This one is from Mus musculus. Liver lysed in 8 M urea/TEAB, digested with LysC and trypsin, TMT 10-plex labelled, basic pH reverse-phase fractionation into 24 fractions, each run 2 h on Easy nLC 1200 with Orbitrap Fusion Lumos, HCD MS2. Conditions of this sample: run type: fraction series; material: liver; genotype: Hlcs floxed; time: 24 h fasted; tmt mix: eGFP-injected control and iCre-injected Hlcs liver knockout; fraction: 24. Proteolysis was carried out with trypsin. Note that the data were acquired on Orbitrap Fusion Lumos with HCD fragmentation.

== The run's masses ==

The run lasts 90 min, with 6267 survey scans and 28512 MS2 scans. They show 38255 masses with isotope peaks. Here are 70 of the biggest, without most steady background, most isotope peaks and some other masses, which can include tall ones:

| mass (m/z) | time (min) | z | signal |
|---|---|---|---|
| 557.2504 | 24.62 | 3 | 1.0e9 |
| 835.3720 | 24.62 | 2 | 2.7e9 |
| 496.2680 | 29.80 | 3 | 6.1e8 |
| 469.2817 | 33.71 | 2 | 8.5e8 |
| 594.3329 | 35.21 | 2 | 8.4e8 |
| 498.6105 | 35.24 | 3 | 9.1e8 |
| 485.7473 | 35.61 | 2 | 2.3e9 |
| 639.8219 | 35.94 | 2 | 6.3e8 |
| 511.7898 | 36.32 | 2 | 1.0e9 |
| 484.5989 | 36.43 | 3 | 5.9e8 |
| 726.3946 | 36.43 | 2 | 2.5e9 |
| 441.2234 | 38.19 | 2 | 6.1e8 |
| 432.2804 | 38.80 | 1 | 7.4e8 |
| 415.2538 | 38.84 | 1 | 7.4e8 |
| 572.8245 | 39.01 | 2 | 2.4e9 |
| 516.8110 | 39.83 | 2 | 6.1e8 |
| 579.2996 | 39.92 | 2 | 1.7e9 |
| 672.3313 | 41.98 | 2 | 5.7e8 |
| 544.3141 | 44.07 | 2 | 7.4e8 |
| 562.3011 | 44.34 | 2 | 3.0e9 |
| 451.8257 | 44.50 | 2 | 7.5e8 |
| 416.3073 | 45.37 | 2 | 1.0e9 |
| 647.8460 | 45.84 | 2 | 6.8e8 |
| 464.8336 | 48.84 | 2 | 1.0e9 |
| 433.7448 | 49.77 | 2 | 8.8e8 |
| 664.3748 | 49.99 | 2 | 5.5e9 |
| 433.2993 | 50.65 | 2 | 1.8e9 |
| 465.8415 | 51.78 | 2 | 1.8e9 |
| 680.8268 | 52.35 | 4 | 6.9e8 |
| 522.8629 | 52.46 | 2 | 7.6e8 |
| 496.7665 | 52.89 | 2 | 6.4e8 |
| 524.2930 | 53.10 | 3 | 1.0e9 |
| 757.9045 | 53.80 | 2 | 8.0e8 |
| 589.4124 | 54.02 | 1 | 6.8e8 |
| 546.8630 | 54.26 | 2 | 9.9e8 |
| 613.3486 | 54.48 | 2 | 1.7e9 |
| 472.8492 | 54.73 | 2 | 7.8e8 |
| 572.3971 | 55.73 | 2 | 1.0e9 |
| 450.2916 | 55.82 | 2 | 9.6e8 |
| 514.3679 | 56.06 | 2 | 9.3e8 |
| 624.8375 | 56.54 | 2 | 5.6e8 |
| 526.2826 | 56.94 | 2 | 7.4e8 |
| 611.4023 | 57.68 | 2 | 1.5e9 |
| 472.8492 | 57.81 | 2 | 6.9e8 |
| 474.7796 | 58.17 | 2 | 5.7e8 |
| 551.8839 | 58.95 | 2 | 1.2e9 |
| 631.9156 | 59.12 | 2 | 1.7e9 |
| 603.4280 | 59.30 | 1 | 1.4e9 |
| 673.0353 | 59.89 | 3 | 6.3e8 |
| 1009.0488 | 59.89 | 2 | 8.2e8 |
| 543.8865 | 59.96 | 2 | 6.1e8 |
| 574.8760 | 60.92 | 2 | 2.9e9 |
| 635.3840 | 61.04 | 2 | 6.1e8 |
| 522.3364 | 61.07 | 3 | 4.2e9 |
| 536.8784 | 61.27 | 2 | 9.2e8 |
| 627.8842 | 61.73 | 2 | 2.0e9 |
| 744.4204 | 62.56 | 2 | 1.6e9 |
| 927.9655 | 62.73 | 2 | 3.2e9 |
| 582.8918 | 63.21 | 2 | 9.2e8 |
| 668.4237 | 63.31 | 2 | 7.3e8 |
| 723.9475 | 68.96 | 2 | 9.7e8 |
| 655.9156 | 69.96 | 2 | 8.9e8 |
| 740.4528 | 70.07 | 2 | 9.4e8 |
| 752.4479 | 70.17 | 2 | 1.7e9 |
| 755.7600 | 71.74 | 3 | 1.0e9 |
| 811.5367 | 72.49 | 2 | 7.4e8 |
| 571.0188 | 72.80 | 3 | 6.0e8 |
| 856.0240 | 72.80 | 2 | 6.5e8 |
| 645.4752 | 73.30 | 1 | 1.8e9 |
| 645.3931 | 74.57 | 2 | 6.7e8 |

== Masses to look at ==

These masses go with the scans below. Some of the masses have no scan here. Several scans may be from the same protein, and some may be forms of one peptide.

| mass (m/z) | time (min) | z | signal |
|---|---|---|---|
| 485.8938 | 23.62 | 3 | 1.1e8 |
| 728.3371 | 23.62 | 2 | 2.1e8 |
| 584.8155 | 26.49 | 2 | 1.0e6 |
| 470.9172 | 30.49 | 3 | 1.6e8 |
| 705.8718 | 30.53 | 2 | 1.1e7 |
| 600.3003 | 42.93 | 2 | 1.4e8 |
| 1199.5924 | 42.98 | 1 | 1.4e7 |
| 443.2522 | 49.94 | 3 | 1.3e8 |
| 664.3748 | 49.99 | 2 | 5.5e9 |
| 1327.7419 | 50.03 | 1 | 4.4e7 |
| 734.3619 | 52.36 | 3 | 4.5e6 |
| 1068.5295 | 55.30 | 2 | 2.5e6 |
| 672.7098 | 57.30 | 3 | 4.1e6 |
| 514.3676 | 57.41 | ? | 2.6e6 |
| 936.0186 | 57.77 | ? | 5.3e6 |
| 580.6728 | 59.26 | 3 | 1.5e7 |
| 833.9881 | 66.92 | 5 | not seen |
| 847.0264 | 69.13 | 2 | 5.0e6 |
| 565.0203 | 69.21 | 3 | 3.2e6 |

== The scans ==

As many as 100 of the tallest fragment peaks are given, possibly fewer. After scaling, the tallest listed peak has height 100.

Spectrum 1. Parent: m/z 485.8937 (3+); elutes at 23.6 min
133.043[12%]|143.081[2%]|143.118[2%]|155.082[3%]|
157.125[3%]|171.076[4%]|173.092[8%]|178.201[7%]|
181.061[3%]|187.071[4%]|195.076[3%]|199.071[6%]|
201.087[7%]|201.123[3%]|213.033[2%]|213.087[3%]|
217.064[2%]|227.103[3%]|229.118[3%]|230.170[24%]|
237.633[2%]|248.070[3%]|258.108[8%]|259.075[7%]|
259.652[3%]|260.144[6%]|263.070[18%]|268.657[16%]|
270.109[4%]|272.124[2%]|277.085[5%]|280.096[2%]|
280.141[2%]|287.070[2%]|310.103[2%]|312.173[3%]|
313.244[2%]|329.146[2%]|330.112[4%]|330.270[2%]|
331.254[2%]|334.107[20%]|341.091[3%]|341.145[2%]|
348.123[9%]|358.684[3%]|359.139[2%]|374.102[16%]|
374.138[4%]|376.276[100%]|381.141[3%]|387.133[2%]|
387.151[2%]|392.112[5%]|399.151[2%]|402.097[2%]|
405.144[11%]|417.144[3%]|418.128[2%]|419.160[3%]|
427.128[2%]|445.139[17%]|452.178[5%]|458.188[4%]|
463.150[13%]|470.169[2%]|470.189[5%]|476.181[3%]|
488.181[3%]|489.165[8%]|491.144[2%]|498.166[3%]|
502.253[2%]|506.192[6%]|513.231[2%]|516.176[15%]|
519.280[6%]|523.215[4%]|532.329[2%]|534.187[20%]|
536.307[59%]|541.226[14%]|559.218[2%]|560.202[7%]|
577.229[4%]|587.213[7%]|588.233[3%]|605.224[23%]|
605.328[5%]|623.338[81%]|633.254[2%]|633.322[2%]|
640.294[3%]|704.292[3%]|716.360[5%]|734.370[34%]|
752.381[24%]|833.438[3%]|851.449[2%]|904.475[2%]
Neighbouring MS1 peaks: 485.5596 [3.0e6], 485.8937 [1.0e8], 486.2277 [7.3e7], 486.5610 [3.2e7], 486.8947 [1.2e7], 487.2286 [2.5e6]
Shortlist:
- AEM(+15.99)DAAVESC(+57.02)K(+229.16) - firm
Protein: Methylmalonate-semialdehyde/malonate-semialdehyde dehydrogenase [acylating], mitochondrial (Aldh6a1, Q9EQ20)
Fragment matches: imm C(cam) = 133.043, internal-AA = 143.081, a2 = 173.092, internal-DA = 187.071, b2 = 201.087, internal-VE-CO = 201.123, internal-VE = 229.118, tag ion = 230.170, internal-SC(+57.02) = 248.070, internal-DAA = 258.108, internal-EM(+15.99)-H2O = 259.075, y2-NH3²⁺ = 260.144, internal-M(+15.99)D = 263.070, y2²⁺ = 268.657, internal-EM(+15.99) = 277.085, y3²⁺ = 312.173, b3-H2O = 330.112, internal-M(+15.99)DA = 334.107, b3 = 348.123, internal-EM(+15.99)D-H2O = 374.102, y1 = 376.276, internal-EM(+15.99)D = 392.112, b4-CH4SO = 399.151, internal-M(+15.99)DAA = 405.144, b4-H2O = 445.139, b4 = 463.150, b5-CH4SO = 470.189, internal-VESC(+57.02) = 476.181, a5 = 506.192, b5-H2O = 516.176, y2-NH3 = 519.280, b5 = 534.187, y2 = 536.307, b6-CH4SO = 541.226, a6 = 577.229, b6-H2O = 587.213, b6 = 605.224, y3-H2O = 605.328, y3 = 623.338, b7-CH4SO = 640.294, b7 = 704.292, y4-H2O = 734.370, y4 = 752.381, y5-H2O = 833.438, y5 = 851.449, y6-H2O = 904.475

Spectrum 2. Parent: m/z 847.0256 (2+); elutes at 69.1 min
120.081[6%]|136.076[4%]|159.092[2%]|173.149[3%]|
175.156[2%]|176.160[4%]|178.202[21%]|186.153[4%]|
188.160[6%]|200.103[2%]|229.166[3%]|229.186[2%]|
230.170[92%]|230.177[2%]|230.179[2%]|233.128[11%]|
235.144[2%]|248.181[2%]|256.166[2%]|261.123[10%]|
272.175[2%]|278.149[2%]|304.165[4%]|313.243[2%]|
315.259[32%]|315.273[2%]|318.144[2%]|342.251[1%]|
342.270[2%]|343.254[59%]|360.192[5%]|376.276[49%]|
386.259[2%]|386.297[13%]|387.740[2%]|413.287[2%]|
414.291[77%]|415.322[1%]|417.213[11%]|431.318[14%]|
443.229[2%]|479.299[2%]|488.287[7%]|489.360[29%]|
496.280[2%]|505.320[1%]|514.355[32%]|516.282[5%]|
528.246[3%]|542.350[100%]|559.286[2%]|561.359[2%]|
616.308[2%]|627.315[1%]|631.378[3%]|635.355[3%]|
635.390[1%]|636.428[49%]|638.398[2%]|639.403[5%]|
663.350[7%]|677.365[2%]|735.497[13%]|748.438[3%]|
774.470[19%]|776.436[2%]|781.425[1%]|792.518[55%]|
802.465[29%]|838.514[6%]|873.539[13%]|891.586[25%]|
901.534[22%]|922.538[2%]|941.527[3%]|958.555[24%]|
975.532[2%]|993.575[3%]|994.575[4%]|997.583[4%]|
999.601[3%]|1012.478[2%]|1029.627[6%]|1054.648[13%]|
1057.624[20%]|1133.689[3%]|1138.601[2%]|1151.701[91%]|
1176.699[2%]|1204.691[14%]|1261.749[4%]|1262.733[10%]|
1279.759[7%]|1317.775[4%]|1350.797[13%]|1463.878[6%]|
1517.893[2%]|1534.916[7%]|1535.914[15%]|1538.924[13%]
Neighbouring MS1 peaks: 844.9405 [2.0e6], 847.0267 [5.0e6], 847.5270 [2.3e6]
Shortlist:
- (+229.16)-LAQPYVGVFLK(+229.16) - firm
Protein: Lon protease homolog, mitochondrial (Lonp1, Q8CGK3)
Fragment matches: imm F = 120.081, imm Y = 136.076, internal-AQ = 200.103, tag ion = 230.170, internal-PY-CO = 233.128, internal-VGV = 256.166, internal-PY = 261.123, internal-GVF = 304.165, a1 = 315.259, b1 = 343.254, internal-PYV = 360.192, y1 = 376.276, a2 = 386.297, b2 = 414.291, internal-PYVG = 417.213, y2 = 489.360, a3 = 514.355, internal-PYVGV = 516.282, b3 = 542.350, y3 = 636.428, b4 = 639.403, internal-PYVGVF = 663.350, y4 = 735.497, a5 = 774.470, y5 = 792.518, b5 = 802.465, precursor-NH3²⁺ = 838.514, a6 = 873.539, y6 = 891.586, b6 = 901.534, b7-NH3 = 941.527, b7 = 958.555, a8 = 1029.627, y7 = 1054.648, b8 = 1057.624, y8 = 1151.701, a9 = 1176.699, b9 = 1204.691, y9-NH3 = 1262.733, y9 = 1279.759, b10 = 1317.775, y10 = 1350.797

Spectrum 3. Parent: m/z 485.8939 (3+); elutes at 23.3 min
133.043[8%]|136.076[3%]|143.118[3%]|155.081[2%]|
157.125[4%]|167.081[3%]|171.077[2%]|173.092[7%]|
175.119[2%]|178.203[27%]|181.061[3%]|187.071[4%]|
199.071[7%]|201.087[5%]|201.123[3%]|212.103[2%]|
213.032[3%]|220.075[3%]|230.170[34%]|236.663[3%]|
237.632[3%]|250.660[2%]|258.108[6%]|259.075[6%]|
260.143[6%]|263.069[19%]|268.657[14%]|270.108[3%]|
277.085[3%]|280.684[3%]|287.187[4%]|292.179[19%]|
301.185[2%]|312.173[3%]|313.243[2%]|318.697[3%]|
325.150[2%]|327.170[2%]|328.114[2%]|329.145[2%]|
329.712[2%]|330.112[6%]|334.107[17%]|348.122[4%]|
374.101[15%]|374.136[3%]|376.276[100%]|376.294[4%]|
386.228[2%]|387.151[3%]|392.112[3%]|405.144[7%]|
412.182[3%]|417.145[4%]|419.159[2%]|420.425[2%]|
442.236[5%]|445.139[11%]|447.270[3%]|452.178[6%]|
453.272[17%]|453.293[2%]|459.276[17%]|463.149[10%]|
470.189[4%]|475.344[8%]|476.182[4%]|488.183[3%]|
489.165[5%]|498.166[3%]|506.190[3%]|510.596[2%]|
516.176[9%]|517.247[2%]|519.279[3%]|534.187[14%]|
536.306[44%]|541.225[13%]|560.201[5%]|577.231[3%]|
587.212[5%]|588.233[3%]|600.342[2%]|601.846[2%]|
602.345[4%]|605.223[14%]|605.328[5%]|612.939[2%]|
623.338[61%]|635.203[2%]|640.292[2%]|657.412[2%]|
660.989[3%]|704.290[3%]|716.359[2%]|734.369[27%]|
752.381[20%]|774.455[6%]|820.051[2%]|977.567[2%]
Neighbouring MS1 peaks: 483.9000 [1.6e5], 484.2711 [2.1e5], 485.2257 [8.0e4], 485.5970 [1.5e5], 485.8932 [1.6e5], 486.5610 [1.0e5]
The same precursor as scan 1 and at about the same time. Shared peaks include that scan's b6, b7, y1, y2, y2²⁺, y3, y3²⁺ and y4.
Shortlist:
- AEM(+15.99)DAAVESC(+57.02)K(+229.16) - firm
Protein: Methylmalonate-semialdehyde/malonate-semialdehyde dehydrogenase [acylating], mitochondrial (Aldh6a1, Q9EQ20)
Fragment matches: imm C(cam) = 133.043, a2 = 173.092, internal-DA = 187.071, b2 = 201.087, tag ion = 230.170, internal-DAA = 258.108, internal-EM(+15.99)-H2O = 259.075, y2-NH3²⁺ = 260.143, internal-M(+15.99)D = 263.069, y2²⁺ = 268.657, internal-EM(+15.99) = 277.085, y3²⁺ = 312.173, b3-H2O = 330.112, internal-M(+15.99)DA = 334.107, b3 = 348.122, internal-EM(+15.99)D-H2O = 374.101, y1 = 376.276, internal-EM(+15.99)D = 392.112, internal-M(+15.99)DAA = 405.144, b4-H2O = 445.139, b4 = 463.149, b5-CH4SO = 470.189, internal-VESC(+57.02) = 476.182, a5 = 506.190, b5-H2O = 516.176, y2-NH3 = 519.279, b5 = 534.187, y2 = 536.306, b6-CH4SO = 541.225, a6 = 577.231, b6-H2O = 587.212, b6 = 605.223, y3-H2O = 605.328, y3 = 623.338, b7-CH4SO = 640.292, b7 = 704.290, y4-H2O = 734.369, y4 = 752.381

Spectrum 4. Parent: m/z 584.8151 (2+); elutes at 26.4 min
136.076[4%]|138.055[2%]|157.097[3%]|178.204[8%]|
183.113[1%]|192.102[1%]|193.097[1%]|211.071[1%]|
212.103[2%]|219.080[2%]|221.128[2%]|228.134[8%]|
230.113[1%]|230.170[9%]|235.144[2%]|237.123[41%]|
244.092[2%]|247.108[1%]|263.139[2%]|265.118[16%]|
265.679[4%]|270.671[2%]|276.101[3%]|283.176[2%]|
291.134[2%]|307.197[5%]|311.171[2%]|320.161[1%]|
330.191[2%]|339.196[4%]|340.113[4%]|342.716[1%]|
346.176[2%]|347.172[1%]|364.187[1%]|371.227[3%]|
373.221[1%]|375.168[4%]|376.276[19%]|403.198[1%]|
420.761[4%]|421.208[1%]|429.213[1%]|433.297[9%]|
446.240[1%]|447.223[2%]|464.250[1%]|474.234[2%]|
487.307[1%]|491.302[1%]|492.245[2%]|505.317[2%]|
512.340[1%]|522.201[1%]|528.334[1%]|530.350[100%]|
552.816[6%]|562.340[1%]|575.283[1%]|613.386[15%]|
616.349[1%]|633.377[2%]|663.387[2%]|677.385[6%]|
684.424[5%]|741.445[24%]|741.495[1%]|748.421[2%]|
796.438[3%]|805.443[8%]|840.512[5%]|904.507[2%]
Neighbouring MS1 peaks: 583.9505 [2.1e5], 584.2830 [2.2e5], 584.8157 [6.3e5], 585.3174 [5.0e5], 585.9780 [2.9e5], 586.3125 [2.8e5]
Shortlist:
- TYVGAM(+15.99)PGK(+229.16) - firm
Protein: Lon protease homolog, mitochondrial (Lonp1, Q8CGK3)
Fragment matches: imm Y = 136.076, internal-VG = 157.097, internal-AM(+15.99) = 219.080, internal-VGA = 228.134, tag ion = 230.170, internal-YV-CO = 235.144, a2 = 237.123, b2-H2O = 247.108, internal-YV = 263.139, b2 = 265.118, internal-GAM(+15.99) = 276.101, y4-CH4SO²⁺ = 307.197, internal-YVG = 320.161, y4²⁺ = 339.196, b3-H2O = 346.176, b3 = 364.187, internal-VGAM(+15.99) = 375.168, y1 = 376.276, b4-H2O = 403.198, b4 = 421.208, y2 = 433.297, a5 = 464.250, b5-H2O = 474.234, b5 = 492.245, y3-H2O = 512.340, y3 = 530.350, precursor-CH4SO²⁺ = 552.816, b6-CH4SO = 575.283, y4-CH4SO = 613.386, y4 = 677.385, y5-CH4SO = 684.424, y6-CH4SO = 741.445, y5 = 748.421, y6 = 805.443, y7-CH4SO = 840.512, y7 = 904.507

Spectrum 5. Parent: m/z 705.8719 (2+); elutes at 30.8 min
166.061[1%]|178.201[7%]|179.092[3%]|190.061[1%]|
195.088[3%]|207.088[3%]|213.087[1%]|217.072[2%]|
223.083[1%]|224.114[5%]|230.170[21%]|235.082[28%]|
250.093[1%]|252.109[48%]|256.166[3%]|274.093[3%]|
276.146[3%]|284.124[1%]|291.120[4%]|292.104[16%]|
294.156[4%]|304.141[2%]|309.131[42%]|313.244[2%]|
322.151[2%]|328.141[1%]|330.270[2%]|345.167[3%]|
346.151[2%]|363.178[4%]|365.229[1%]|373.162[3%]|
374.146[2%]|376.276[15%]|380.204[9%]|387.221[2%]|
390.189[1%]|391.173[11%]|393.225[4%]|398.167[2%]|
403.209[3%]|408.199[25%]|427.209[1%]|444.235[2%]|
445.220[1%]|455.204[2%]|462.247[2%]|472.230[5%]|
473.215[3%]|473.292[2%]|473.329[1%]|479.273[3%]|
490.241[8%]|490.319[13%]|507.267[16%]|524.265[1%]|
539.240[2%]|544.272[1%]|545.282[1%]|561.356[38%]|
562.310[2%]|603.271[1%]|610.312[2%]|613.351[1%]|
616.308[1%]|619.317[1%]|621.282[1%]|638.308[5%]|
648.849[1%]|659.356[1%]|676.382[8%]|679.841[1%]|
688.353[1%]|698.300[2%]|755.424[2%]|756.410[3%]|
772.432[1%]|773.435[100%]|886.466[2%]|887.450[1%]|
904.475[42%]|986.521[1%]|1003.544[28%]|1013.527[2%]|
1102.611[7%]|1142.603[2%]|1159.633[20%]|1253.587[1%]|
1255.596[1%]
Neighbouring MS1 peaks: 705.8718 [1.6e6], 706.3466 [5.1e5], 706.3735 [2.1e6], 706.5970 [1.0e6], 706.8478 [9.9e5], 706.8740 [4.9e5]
Shortlist:
- NHGVVMPDANK(+229.16) - firm
Protein: Methylmalonate-semialdehyde/malonate-semialdehyde dehydrogenase [acylating], mitochondrial (Aldh6a1, Q9EQ20)
Fragment matches: internal-HG = 195.088, internal-PD = 213.087, a2 = 224.114, tag ion = 230.170, b2-NH3 = 235.082, b2 = 252.109, internal-GVV = 256.166, internal-PDA = 284.124, b3-H2O = 291.120, b3-NH3 = 292.104, internal-HGV = 294.156, b3 = 309.131, y1 = 376.276, a4 = 380.204, y5²⁺ = 387.221, b4-H2O = 390.189, b4-NH3 = 391.173, internal-HGVV = 393.225, internal-PDAN = 398.167, b4 = 408.199, y2-NH3 = 473.292, a5 = 479.273, b5-NH3 = 490.241, y2 = 490.319, b5 = 507.267, y3 = 561.356, a6 = 610.312, b6-NH3 = 621.282, b6 = 638.308, y10²⁺ = 648.849, y4-NH3 = 659.356, y4 = 676.382, y5-H2O = 755.424, y5-NH3 = 756.410, y5 = 773.435, y6-H2O = 886.466, y6-NH3 = 887.450, y6 = 904.475, y7-NH3 = 986.521, y7 = 1003.544, y8 = 1102.611, y9-NH3 = 1142.603, y9 = 1159.633

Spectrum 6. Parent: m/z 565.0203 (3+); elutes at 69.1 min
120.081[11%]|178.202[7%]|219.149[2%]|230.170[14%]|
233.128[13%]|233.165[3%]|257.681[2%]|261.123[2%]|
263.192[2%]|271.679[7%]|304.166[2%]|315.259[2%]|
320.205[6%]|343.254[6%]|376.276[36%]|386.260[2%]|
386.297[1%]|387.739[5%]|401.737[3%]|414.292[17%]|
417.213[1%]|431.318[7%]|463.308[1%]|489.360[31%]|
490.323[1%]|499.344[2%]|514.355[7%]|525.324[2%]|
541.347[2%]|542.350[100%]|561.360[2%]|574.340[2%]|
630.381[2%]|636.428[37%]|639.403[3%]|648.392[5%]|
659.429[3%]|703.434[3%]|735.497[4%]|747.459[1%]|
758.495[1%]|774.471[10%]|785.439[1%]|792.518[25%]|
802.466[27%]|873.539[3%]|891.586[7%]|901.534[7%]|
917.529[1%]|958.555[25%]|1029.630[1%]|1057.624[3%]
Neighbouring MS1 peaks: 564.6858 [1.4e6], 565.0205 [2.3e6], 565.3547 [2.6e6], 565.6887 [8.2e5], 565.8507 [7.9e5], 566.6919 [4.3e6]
The same neutral mass as scan 2, in a different charge state and at about the same time. The peaks in common include scan 2's b7, b8, y1, y2, y3, y4, y5 and y6.
Shortlist:
- (+229.16)-LAQPYVGVFLK(+229.16) - firm
Protein: Lon protease homolog, mitochondrial (Lonp1, Q8CGK3)
Fragment matches: imm F = 120.081, tag ion = 230.170, internal-PY-CO = 233.128, internal-PY = 261.123, internal-GVF = 304.166, a1 = 315.259, b1 = 343.254, y1 = 376.276, a2 = 386.297, b2 = 414.292, internal-PYVG = 417.213, y2 = 489.360, a3 = 514.355, b3-NH3 = 525.324, b3 = 542.350, y3 = 636.428, b4 = 639.403, y4 = 735.497, a5 = 774.471, b5-NH3 = 785.439, y5 = 792.518, b5 = 802.466, a6 = 873.539, y6 = 891.586, b6 = 901.534, b7 = 958.555, a8 = 1029.630, b8 = 1057.624

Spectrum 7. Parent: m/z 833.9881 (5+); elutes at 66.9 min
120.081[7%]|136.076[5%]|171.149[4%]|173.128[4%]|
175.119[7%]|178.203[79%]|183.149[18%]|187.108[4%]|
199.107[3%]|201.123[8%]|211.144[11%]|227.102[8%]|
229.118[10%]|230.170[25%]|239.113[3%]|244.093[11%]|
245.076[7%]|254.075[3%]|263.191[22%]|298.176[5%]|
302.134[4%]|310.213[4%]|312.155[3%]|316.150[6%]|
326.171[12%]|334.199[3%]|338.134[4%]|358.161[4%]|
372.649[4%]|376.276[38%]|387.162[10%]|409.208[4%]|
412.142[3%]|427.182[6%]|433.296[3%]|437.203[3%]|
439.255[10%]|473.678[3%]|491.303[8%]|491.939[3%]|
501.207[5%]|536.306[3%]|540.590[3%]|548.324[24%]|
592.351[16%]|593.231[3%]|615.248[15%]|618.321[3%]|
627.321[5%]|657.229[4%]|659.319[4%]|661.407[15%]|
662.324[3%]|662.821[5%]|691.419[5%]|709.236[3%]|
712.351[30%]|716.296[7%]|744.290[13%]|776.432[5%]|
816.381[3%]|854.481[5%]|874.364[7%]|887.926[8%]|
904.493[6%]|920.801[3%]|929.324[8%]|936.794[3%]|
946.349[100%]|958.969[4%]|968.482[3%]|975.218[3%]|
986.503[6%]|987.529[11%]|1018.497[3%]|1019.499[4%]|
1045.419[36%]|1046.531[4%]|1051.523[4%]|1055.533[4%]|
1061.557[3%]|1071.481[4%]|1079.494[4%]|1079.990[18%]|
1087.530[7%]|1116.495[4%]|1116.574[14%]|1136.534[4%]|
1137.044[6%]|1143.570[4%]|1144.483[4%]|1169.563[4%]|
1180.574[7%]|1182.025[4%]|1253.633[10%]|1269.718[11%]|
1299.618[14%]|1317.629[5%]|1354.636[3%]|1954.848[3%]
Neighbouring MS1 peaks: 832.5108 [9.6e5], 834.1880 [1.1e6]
Shortlist:
- RDDNNESDVVESLDEIYHTGTFAQIHEM(+15.99)QDLGDK(+229.16) - firm
Protein: Lon protease homolog, mitochondrial (Lonp1, Q8CGK3)
Fragment matches: imm F = 120.081, imm Y = 136.076, tag ion = 230.170, internal-SDV = 302.134, internal-VES = 316.150, internal-LDE = 358.161, b6²⁺ = 372.649, y1 = 376.276, b3 = 387.162, b8²⁺ = 473.678, y2 = 491.303, b4 = 501.207, y3 = 548.324, b5 = 615.248, y9-CH4SO²⁺ = 627.321, y9²⁺ = 659.319, y4 = 661.407, a6 = 716.296, b6 = 744.290, y5 = 776.432, y6 = 904.493, b8-NH3 = 929.324, b8 = 946.349, y15-H2O²⁺ = 958.969, y16-CH4SO²⁺ = 986.503, y7-CH4SO = 987.529, y16²⁺ = 1018.497, b9 = 1045.419, y7 = 1051.523, b19²⁺ = 1116.495, y8-CH4SO = 1116.574, b10 = 1144.483, y8 = 1180.574, y9-CH4SO = 1253.633, y9-H2O = 1299.618, y9 = 1317.629

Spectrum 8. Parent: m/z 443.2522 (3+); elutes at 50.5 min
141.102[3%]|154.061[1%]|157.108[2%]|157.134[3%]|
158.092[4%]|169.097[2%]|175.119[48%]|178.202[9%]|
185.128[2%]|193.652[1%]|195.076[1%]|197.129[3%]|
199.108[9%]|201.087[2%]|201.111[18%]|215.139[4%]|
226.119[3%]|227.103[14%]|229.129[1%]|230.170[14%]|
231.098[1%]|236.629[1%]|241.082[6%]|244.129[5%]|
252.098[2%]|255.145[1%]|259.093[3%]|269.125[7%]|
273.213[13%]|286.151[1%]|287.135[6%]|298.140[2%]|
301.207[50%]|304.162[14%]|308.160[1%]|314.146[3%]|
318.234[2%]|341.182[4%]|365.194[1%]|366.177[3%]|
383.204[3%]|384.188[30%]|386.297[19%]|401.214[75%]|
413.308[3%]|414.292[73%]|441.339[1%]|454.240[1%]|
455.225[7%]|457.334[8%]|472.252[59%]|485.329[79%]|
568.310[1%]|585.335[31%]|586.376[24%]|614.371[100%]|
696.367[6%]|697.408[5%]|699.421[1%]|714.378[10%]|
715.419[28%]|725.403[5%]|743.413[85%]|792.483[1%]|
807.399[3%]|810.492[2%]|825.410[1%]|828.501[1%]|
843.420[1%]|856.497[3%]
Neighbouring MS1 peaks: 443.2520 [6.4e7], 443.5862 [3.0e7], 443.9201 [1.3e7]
Shortlist:
- (+229.16)-AIAEELAPER - firm
Protein: Betaine--homocysteine S-methyltransferase 1 (Bhmt, O35490) (or a close relative)
Fragment matches: internal-AP-CO = 141.102, y1-H2O = 157.108, internal-IA-CO = 157.134, y1-NH3 = 158.092, internal-AP = 169.097, y1 = 175.119, internal-IA = 185.128, internal-PE-CO = 199.108, internal-AE = 201.087, y3²⁺ = 201.111, internal-PE = 227.103, tag ion = 230.170, internal-EE-CO = 231.098, y4²⁺ = 236.629, internal-EE-H2O = 241.082, internal-EE = 259.093, a1 = 273.213, y2-H2O = 286.151, y2-NH3 = 287.135, internal-APE = 298.140, b1 = 301.207, y2 = 304.162, y3-H2O = 383.204, y3-NH3 = 384.188, a2 = 386.297, y3 = 401.214, b2 = 414.292, y4-H2O = 454.240, y4-NH3 = 455.225, a3 = 457.334, y4 = 472.252, b3 = 485.329, y5-NH3 = 568.310, y5 = 585.335, a4 = 586.376, b4 = 614.371, y6-H2O = 696.367, y6 = 714.378, a5 = 715.419, b5-H2O = 725.403, b5 = 743.413, y7-H2O = 825.410, a6 = 828.501, y7 = 843.420, b6 = 856.497

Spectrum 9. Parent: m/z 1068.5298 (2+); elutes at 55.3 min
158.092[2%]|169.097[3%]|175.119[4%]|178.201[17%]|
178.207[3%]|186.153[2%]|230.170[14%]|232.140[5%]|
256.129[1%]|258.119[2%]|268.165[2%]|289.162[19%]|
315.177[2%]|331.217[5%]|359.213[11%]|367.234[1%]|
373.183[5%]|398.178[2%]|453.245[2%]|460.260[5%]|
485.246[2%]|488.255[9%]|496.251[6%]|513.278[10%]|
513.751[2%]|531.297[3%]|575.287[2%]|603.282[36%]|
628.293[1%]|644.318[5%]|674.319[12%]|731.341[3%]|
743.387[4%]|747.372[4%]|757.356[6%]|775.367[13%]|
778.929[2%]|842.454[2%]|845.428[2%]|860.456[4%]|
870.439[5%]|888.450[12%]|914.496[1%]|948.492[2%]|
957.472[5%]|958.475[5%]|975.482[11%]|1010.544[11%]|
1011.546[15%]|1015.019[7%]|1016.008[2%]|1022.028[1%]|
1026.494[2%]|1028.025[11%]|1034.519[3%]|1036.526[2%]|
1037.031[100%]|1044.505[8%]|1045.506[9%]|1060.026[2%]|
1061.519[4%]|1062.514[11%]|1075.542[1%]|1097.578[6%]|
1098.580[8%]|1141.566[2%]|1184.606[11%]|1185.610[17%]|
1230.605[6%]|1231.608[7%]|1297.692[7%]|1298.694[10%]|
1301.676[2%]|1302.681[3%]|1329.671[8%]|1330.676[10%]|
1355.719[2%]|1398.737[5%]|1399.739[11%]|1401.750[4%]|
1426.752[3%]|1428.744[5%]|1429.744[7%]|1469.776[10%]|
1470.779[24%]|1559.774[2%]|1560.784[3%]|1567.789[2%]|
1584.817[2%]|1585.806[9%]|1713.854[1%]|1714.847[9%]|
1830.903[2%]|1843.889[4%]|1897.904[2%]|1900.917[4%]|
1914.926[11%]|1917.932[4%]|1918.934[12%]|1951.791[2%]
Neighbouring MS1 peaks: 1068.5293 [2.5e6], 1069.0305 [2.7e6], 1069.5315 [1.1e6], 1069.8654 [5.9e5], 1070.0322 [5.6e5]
Shortlist:
- (+229.16)-EEDATLSSPAVVMPTM(+15.99)GR - fair
- (+229.16)-EEDATLSSPAVVM(+15.99)PTMGR - speculative
The site of the modification is ambiguous.
Protein: Methylmalonate-semialdehyde/malonate-semialdehyde dehydrogenase [acylating], mitochondrial (Aldh6a1, Q9EQ20)
Fragment matches for the leading candidate: y1-NH3 = 158.092, y1 = 175.119, tag ion = 230.170, y2 = 232.140, internal-SPA = 256.129, internal-PAV = 268.165, y3-CH4SO = 315.177, a1 = 331.217, b1 = 359.213, internal-PAVV = 367.234, a2 = 460.260, b2 = 488.255, y5-CH4SO = 513.278, a3 = 575.287, b3 = 603.282, y6-CH4SO = 644.318, b4 = 674.319, y7-CH4SO = 743.387, a5 = 747.372, b5-H2O = 757.356, b5 = 775.367, y8-CH4SO = 842.454, a6 = 860.456, b6-H2O = 870.439, b6 = 888.450, b7-H2O = 957.472, b7-H2O 13C = 958.475, b7 = 975.482, y10-CH4SO = 1010.544, a8 = 1034.519, precursor-CH4SO²⁺ = 1036.526, b8-H2O = 1044.505, b8-H2O 13C = 1045.506, b8 = 1062.514, y11-CH4SO = 1097.578, y11-CH4SO 13C = 1098.580, b9-H2O = 1141.566, y12-CH4SO = 1184.606, b10 = 1230.605, b10 13C = 1231.608, y13-CH4SO = 1297.692, y13-CH4SO 13C = 1298.694, a11 = 1301.676, b11 = 1329.671, b11 13C = 1330.676, y14-CH4SO = 1398.737, b12 = 1428.744, b12 13C = 1429.744, y15-CH4SO = 1469.776, b13 = 1559.774, b13 13C = 1560.784, y17-CH4SO = 1713.854

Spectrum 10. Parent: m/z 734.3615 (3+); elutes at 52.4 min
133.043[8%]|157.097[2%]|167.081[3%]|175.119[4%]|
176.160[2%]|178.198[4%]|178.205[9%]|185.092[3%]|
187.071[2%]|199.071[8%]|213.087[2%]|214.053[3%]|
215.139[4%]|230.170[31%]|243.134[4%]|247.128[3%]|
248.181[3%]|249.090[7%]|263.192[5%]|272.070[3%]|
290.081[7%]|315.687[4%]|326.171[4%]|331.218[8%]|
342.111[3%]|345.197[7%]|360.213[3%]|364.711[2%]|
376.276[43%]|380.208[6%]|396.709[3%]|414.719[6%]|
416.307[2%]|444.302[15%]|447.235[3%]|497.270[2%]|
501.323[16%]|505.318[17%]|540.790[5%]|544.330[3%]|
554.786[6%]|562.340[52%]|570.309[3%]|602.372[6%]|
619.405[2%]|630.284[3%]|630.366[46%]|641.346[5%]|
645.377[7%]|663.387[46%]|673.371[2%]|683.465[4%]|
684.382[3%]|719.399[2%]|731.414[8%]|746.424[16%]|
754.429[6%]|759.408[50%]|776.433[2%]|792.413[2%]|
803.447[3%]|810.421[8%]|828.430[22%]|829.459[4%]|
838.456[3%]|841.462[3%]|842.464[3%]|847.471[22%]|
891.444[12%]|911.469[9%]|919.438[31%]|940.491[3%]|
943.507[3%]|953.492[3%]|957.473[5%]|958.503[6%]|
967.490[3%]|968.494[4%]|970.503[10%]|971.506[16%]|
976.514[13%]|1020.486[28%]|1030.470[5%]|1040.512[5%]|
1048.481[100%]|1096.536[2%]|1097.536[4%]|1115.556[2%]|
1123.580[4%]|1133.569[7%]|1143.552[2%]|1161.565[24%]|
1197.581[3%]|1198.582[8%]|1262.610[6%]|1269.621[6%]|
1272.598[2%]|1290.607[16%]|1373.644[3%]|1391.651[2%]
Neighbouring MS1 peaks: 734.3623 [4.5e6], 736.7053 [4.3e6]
Shortlist:
- (+229.16)-TLGEEC(+57.02)ELETM(+15.99)TGEK(+229.16) - firm
Protein: Fatty acid-binding protein, liver (Fabp1, P12710)
Fragment matches: imm C(cam) = 133.043, internal-GE = 187.071, internal-EL-CO = 215.139, tag ion = 230.170, internal-EL = 243.134, internal-TM(+15.99) = 249.090, internal-EC(+57.02)-H2O = 272.070, internal-EC(+57.02) = 290.081, b1 = 331.218, y1 = 376.276, y5-H2O²⁺ = 396.709, a2 = 416.307, b2 = 444.302, y6-H2O²⁺ = 447.235, b3 = 501.323, y2 = 505.318, y3-H2O = 544.330, y3 = 562.340, a4 = 602.372, b4 = 630.366, y4-H2O = 645.377, y4 = 663.387, a5 = 731.414, y5-CH4SO = 746.424, b5 = 759.408, y5-H2O = 792.413, y5 = 810.421, y6-CH4SO = 847.471, a6 = 891.444, y6 = 911.469, b6 = 919.438, y7-CH4SO = 976.514, a7 = 1020.486, b7-H2O = 1030.470, y7 = 1040.512, b7 = 1048.481, a8 = 1133.569, b8-H2O = 1143.552, b8 = 1161.565, a9 = 1262.610, b9-H2O = 1272.598, b9 = 1290.607, b10-H2O = 1373.644, b10 = 1391.651

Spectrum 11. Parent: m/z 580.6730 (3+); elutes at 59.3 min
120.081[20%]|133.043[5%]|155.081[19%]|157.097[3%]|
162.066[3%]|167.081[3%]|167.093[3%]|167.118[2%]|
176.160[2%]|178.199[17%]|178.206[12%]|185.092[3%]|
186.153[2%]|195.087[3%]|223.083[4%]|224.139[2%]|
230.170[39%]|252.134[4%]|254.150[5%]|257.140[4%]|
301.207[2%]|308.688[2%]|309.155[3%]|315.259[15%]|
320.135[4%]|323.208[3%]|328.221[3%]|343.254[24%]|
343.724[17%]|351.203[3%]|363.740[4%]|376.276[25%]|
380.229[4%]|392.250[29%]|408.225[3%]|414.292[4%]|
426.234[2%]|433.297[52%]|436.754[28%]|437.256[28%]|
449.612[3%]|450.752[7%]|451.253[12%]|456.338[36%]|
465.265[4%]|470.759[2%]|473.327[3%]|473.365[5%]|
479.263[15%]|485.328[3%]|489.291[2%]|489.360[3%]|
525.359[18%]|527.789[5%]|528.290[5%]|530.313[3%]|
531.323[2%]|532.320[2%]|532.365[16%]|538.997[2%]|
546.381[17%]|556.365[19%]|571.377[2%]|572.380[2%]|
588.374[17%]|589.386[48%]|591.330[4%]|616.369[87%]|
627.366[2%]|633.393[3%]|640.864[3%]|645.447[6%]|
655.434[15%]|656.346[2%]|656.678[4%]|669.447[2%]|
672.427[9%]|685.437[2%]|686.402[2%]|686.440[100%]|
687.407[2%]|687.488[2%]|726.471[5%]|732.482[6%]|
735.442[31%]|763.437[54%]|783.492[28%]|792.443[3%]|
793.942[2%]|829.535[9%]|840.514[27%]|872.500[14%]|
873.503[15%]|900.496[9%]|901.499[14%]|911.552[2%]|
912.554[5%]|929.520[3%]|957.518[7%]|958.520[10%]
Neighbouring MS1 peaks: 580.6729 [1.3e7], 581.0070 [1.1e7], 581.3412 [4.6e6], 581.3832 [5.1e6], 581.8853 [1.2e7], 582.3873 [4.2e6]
Shortlist:
- (+229.16)-ILC(+57.02)FHGPPGVGK(+229.16) - firm
Protein: Lon protease homolog, mitochondrial (Lonp1, Q8CGK3)
Fragment matches: imm F = 120.081, imm C(cam) = 133.043, internal-GP = 155.081, internal-GV = 157.097, internal-HG-CO = 167.093, internal-HG = 195.087, tag ion = 230.170, internal-GPP = 252.134, internal-PGV = 254.150, internal-GPPG = 309.155, a1 = 315.259, b1 = 343.254, y5²⁺ = 343.724, internal-PPGV = 351.203, y1 = 376.276, y6²⁺ = 392.250, internal-PPGVG = 408.225, y2 = 433.297, b5²⁺ = 450.752, b2 = 456.338, b6²⁺ = 479.263, y8²⁺ = 489.291, b7²⁺ = 527.789, b7²⁺ 13C = 528.290, y3 = 532.365, y4-H2O = 571.377, a3 = 588.374, y4 = 589.386, b3 = 616.369, y5 = 686.440, a4 = 735.442, b4 = 763.437, y6 = 783.492, y7 = 840.514, a5 = 872.500, a5 13C = 873.503, b5 = 900.496, a6 = 929.520, b6 = 957.518

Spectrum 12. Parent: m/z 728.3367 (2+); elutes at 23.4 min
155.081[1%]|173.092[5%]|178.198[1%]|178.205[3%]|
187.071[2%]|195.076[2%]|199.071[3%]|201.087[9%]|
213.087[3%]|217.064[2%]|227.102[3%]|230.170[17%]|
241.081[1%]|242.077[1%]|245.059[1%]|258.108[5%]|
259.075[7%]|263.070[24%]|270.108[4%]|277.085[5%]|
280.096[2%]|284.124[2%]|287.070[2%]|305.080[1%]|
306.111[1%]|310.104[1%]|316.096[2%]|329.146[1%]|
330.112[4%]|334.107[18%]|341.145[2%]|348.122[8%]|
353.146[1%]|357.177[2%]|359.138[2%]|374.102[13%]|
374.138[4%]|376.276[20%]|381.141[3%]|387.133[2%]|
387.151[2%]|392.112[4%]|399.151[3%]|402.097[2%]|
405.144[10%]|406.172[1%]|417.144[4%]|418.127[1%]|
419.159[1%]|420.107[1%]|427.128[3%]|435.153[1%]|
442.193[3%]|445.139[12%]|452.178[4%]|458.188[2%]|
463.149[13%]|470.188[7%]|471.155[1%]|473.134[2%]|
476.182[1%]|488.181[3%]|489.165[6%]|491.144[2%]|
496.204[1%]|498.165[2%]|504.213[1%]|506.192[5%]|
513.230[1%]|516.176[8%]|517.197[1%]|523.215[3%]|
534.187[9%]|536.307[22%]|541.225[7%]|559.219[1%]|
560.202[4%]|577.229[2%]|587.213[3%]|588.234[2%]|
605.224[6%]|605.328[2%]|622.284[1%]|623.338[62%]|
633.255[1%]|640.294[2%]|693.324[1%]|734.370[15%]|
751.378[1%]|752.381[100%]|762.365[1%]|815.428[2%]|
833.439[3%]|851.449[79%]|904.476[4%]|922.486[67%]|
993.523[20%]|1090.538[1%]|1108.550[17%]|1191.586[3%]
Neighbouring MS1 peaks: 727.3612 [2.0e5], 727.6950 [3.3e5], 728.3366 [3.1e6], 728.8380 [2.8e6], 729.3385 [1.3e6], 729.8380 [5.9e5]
Same neutral mass as scan 1, in a different charge state and at about the same time. The peaks in common include that scan's b4, b5, b6, y1, y2, y3, y4 and y5.
Shortlist:
- AEM(+15.99)DAAVESC(+57.02)K(+229.16) - firm
Protein: Methylmalonate-semialdehyde/malonate-semialdehyde dehydrogenase [acylating], mitochondrial (Aldh6a1, Q9EQ20)
Fragment matches: a2 = 173.092, internal-DA = 187.071, b2 = 201.087, tag ion = 230.170, internal-DAA = 258.108, internal-EM(+15.99)-H2O = 259.075, internal-M(+15.99)D = 263.070, internal-EM(+15.99) = 277.085, b3-CH4SO = 284.124, b3-H2O = 330.112, internal-M(+15.99)DA = 334.107, b3 = 348.122, internal-DAAV = 357.177, internal-EM(+15.99)D-H2O = 374.102, y1 = 376.276, internal-EM(+15.99)D = 392.112, b4-CH4SO = 399.151, internal-M(+15.99)DAA = 405.144, a4 = 435.153, b4-H2O = 445.139, b4 = 463.149, b5-CH4SO = 470.188, internal-VESC(+57.02) = 476.182, a5 = 506.192, b5-H2O = 516.176, b5 = 534.187, y2 = 536.307, b6-CH4SO = 541.225, a6 = 577.229, b6-H2O = 587.213, b6 = 605.224, y3-H2O = 605.328, y3 = 623.338, b7-CH4SO = 640.294, y4-H2O = 734.370, y4 = 752.381, y5-H2O = 833.439, y5 = 851.449, y6-H2O = 904.476, y6 = 922.486, y7 = 993.523, y8-H2O = 1090.538, y8 = 1108.550, y9-CH4SO = 1191.586

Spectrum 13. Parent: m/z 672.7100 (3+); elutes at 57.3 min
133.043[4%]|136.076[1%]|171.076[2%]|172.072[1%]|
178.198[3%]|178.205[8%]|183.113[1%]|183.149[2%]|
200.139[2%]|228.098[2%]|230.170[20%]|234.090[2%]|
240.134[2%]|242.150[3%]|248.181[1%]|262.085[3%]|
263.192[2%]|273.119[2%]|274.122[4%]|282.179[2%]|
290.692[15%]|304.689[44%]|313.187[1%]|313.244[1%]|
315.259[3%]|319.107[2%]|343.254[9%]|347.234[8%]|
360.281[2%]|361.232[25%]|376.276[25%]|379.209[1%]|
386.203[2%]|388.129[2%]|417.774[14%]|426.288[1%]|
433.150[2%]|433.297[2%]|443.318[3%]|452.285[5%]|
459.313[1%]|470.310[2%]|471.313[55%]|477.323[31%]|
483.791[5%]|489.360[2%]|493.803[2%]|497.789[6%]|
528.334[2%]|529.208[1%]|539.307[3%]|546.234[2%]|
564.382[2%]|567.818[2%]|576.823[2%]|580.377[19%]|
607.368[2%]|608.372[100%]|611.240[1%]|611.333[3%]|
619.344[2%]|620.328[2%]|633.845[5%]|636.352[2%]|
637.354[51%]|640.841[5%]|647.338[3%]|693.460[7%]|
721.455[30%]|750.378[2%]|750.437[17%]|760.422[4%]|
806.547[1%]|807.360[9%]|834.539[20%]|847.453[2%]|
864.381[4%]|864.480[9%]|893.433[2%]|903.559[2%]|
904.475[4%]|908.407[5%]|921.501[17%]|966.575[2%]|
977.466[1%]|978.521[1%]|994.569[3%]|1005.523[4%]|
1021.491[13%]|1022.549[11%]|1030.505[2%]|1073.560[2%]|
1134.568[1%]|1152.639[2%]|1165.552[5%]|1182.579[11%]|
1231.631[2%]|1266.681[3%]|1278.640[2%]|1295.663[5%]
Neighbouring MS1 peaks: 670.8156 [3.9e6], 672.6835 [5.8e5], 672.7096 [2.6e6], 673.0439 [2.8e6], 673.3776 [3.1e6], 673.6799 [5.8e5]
Shortlist:
- (+229.16)-IQHILC(+57.02)TGNLC(+57.02)TK(+229.16) - firm
Protein: Vacuolar protein sorting-associated protein 29 (Vps29, Q9QZ88)
Fragment matches: imm C(cam) = 133.043, internal-GN = 172.072, tag ion = 230.170, internal-C(+57.02)T-CO = 234.090, internal-C(+57.02)T = 262.085, internal-TGN = 273.119, internal-LC(+57.02) = 274.122, b3²⁺ = 304.689, a1 = 315.259, internal-C(+57.02)TG = 319.107, b1 = 343.254, b4²⁺ = 361.232, y1 = 376.276, internal-QHI = 379.209, internal-TGNL = 386.203, b5²⁺ = 417.774, internal-C(+57.02)TGN = 433.150, a2 = 443.318, y2-H2O = 459.313, b2 = 471.313, y2 = 477.323, b6²⁺ = 497.789, b7-H2O²⁺ = 539.307, b8-H2O²⁺ = 567.818, b8²⁺ = 576.823, a3 = 580.377, b3 = 608.372, y3-H2O = 619.344, y3-NH3 = 620.328, b9²⁺ = 633.845, y3 = 637.354, a4 = 693.460, b4 = 721.455, y4 = 750.437, a5 = 806.547, b5 = 834.539, y5-NH3 = 847.453, y5 = 864.480, y6-NH3 = 904.475, y6 = 921.501, a6 = 966.575, b6 = 994.569, y7-NH3 = 1005.523, y7 = 1022.549, b8 = 1152.639, y8-NH3 = 1165.552, y8 = 1182.579, b9 = 1266.681, y9-NH3 = 1278.640, y9 = 1295.663

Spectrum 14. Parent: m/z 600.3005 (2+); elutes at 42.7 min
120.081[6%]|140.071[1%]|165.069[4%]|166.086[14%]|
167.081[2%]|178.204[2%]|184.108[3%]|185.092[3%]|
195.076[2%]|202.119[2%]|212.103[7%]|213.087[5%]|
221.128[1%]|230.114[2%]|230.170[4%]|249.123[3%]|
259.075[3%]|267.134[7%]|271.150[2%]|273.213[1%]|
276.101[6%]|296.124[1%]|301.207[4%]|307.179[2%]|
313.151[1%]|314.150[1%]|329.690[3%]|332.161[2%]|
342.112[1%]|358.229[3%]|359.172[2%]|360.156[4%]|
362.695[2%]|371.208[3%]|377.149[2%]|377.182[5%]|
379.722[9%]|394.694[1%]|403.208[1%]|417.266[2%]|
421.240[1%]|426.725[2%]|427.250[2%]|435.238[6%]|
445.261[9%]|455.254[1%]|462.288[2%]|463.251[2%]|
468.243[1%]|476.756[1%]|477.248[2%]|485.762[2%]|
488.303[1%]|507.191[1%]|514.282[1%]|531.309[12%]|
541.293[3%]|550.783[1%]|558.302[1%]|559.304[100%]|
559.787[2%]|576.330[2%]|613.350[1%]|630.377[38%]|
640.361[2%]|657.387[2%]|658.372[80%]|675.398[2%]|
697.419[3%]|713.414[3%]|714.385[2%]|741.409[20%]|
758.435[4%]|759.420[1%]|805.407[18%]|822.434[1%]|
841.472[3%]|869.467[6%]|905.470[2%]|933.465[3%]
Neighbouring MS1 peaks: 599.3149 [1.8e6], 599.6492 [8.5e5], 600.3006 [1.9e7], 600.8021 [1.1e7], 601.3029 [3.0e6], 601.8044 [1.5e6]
Shortlist:
- (+229.16)-AGSNVM(+15.99)QTF - firm
Protein: Betaine--homocysteine S-methyltransferase 1 (Bhmt, O35490)
Fragment matches: imm F = 120.081, y1 = 166.086, internal-QT-CO = 202.119, internal-QT-H2O = 212.103, internal-QT = 230.114, tag ion = 230.170, y2-H2O = 249.123, y2 = 267.134, a1 = 273.213, internal-M(+15.99)Q = 276.101, b1 = 301.207, b2 = 358.229, internal-M(+15.99)QT = 377.149, y3-H2O = 377.182, a3 = 417.266, b3-H2O = 427.250, b3 = 445.261, a4 = 531.309, b4-H2O = 541.293, b4 = 559.304, a5 = 630.377, b5-H2O = 640.361, b5 = 658.372, b6-CH4SO = 741.409, b6 = 805.407, b7-CH4SO = 869.467, a7 = 905.470, b7 = 933.465

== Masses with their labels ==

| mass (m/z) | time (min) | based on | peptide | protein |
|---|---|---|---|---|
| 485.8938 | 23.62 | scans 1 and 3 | AEM(+15.99)DAAVESC(+57.02)K(+229.16) | Aldh6a1 |
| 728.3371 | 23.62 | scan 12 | AEM(+15.99)DAAVESC(+57.02)K(+229.16) | Aldh6a1 |
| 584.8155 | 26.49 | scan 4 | TYVGAM(+15.99)PGK(+229.16) | Lonp1 |
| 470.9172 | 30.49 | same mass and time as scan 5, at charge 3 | NHGVVMPDANK(+229.16) | Aldh6a1 |
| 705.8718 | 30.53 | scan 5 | NHGVVMPDANK(+229.16) | Aldh6a1 |
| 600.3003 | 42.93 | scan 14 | (+229.16)-AGSNVM(+15.99)QTF | Bhmt |
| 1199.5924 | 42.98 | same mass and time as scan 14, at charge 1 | (+229.16)-AGSNVM(+15.99)QTF | Bhmt |
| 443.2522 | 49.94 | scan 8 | (+229.16)-AIAEELAPER | Bhmt (or a close relative) |
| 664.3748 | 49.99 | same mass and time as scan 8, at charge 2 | (+229.16)-AIAEELAPER | Bhmt (or a close relative) |
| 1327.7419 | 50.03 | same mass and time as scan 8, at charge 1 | (+229.16)-AIAEELAPER | Bhmt (or a close relative) |
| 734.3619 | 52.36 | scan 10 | (+229.16)-TLGEEC(+57.02)ELETM(+15.99)TGEK(+229.16) | Fabp1 |
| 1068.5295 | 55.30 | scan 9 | (+229.16)-EEDATLSSPAVVMPTM(+15.99)GR (site uncertain) | Aldh6a1 |
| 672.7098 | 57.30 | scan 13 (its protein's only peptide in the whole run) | (+229.16)-IQHILC(+57.02)TGNLC(+57.02)TK(+229.16) | Vps29 (rests on one peptide) |
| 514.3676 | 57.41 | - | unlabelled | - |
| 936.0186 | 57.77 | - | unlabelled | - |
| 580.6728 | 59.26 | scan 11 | (+229.16)-ILC(+57.02)FHGPPGVGK(+229.16) | Lonp1 |
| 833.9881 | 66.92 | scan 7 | RDDNNESDVVESLDEIYHTGTFAQIHEM(+15.99)QDLGDK(+229.16) | Lonp1 |
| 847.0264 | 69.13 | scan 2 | (+229.16)-LAQPYVGVFLK(+229.16) | Lonp1 |
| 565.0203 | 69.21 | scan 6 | (+229.16)-LAQPYVGVFLK(+229.16) | Lonp1 |

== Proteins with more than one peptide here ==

- Scans 1, 3, 5, 9 and 12: 3 peptides of Methylmalonate-semialdehyde/malonate-semialdehyde dehydrogenase [acylating], mitochondrial (Aldh6a1, Q9EQ20). These scans cover residues 77-87, 288-298 and 518-535 of its 535 residues.
- Scans 2, 4, 6, 7 and 11: 4 peptides of Lon protease homolog, mitochondrial (Lonp1, Q8CGK3). These scans cover residues 147-191, 507-518 and 553-561 of its 949 residues.
- Scans 8 and 14: 2 peptides of Betaine--homocysteine S-methyltransferase 1 (Bhmt, O35490). These scans cover residues 66-74 and 309-318 of its 407 residues. 1 of the peptides could also come from a close relative.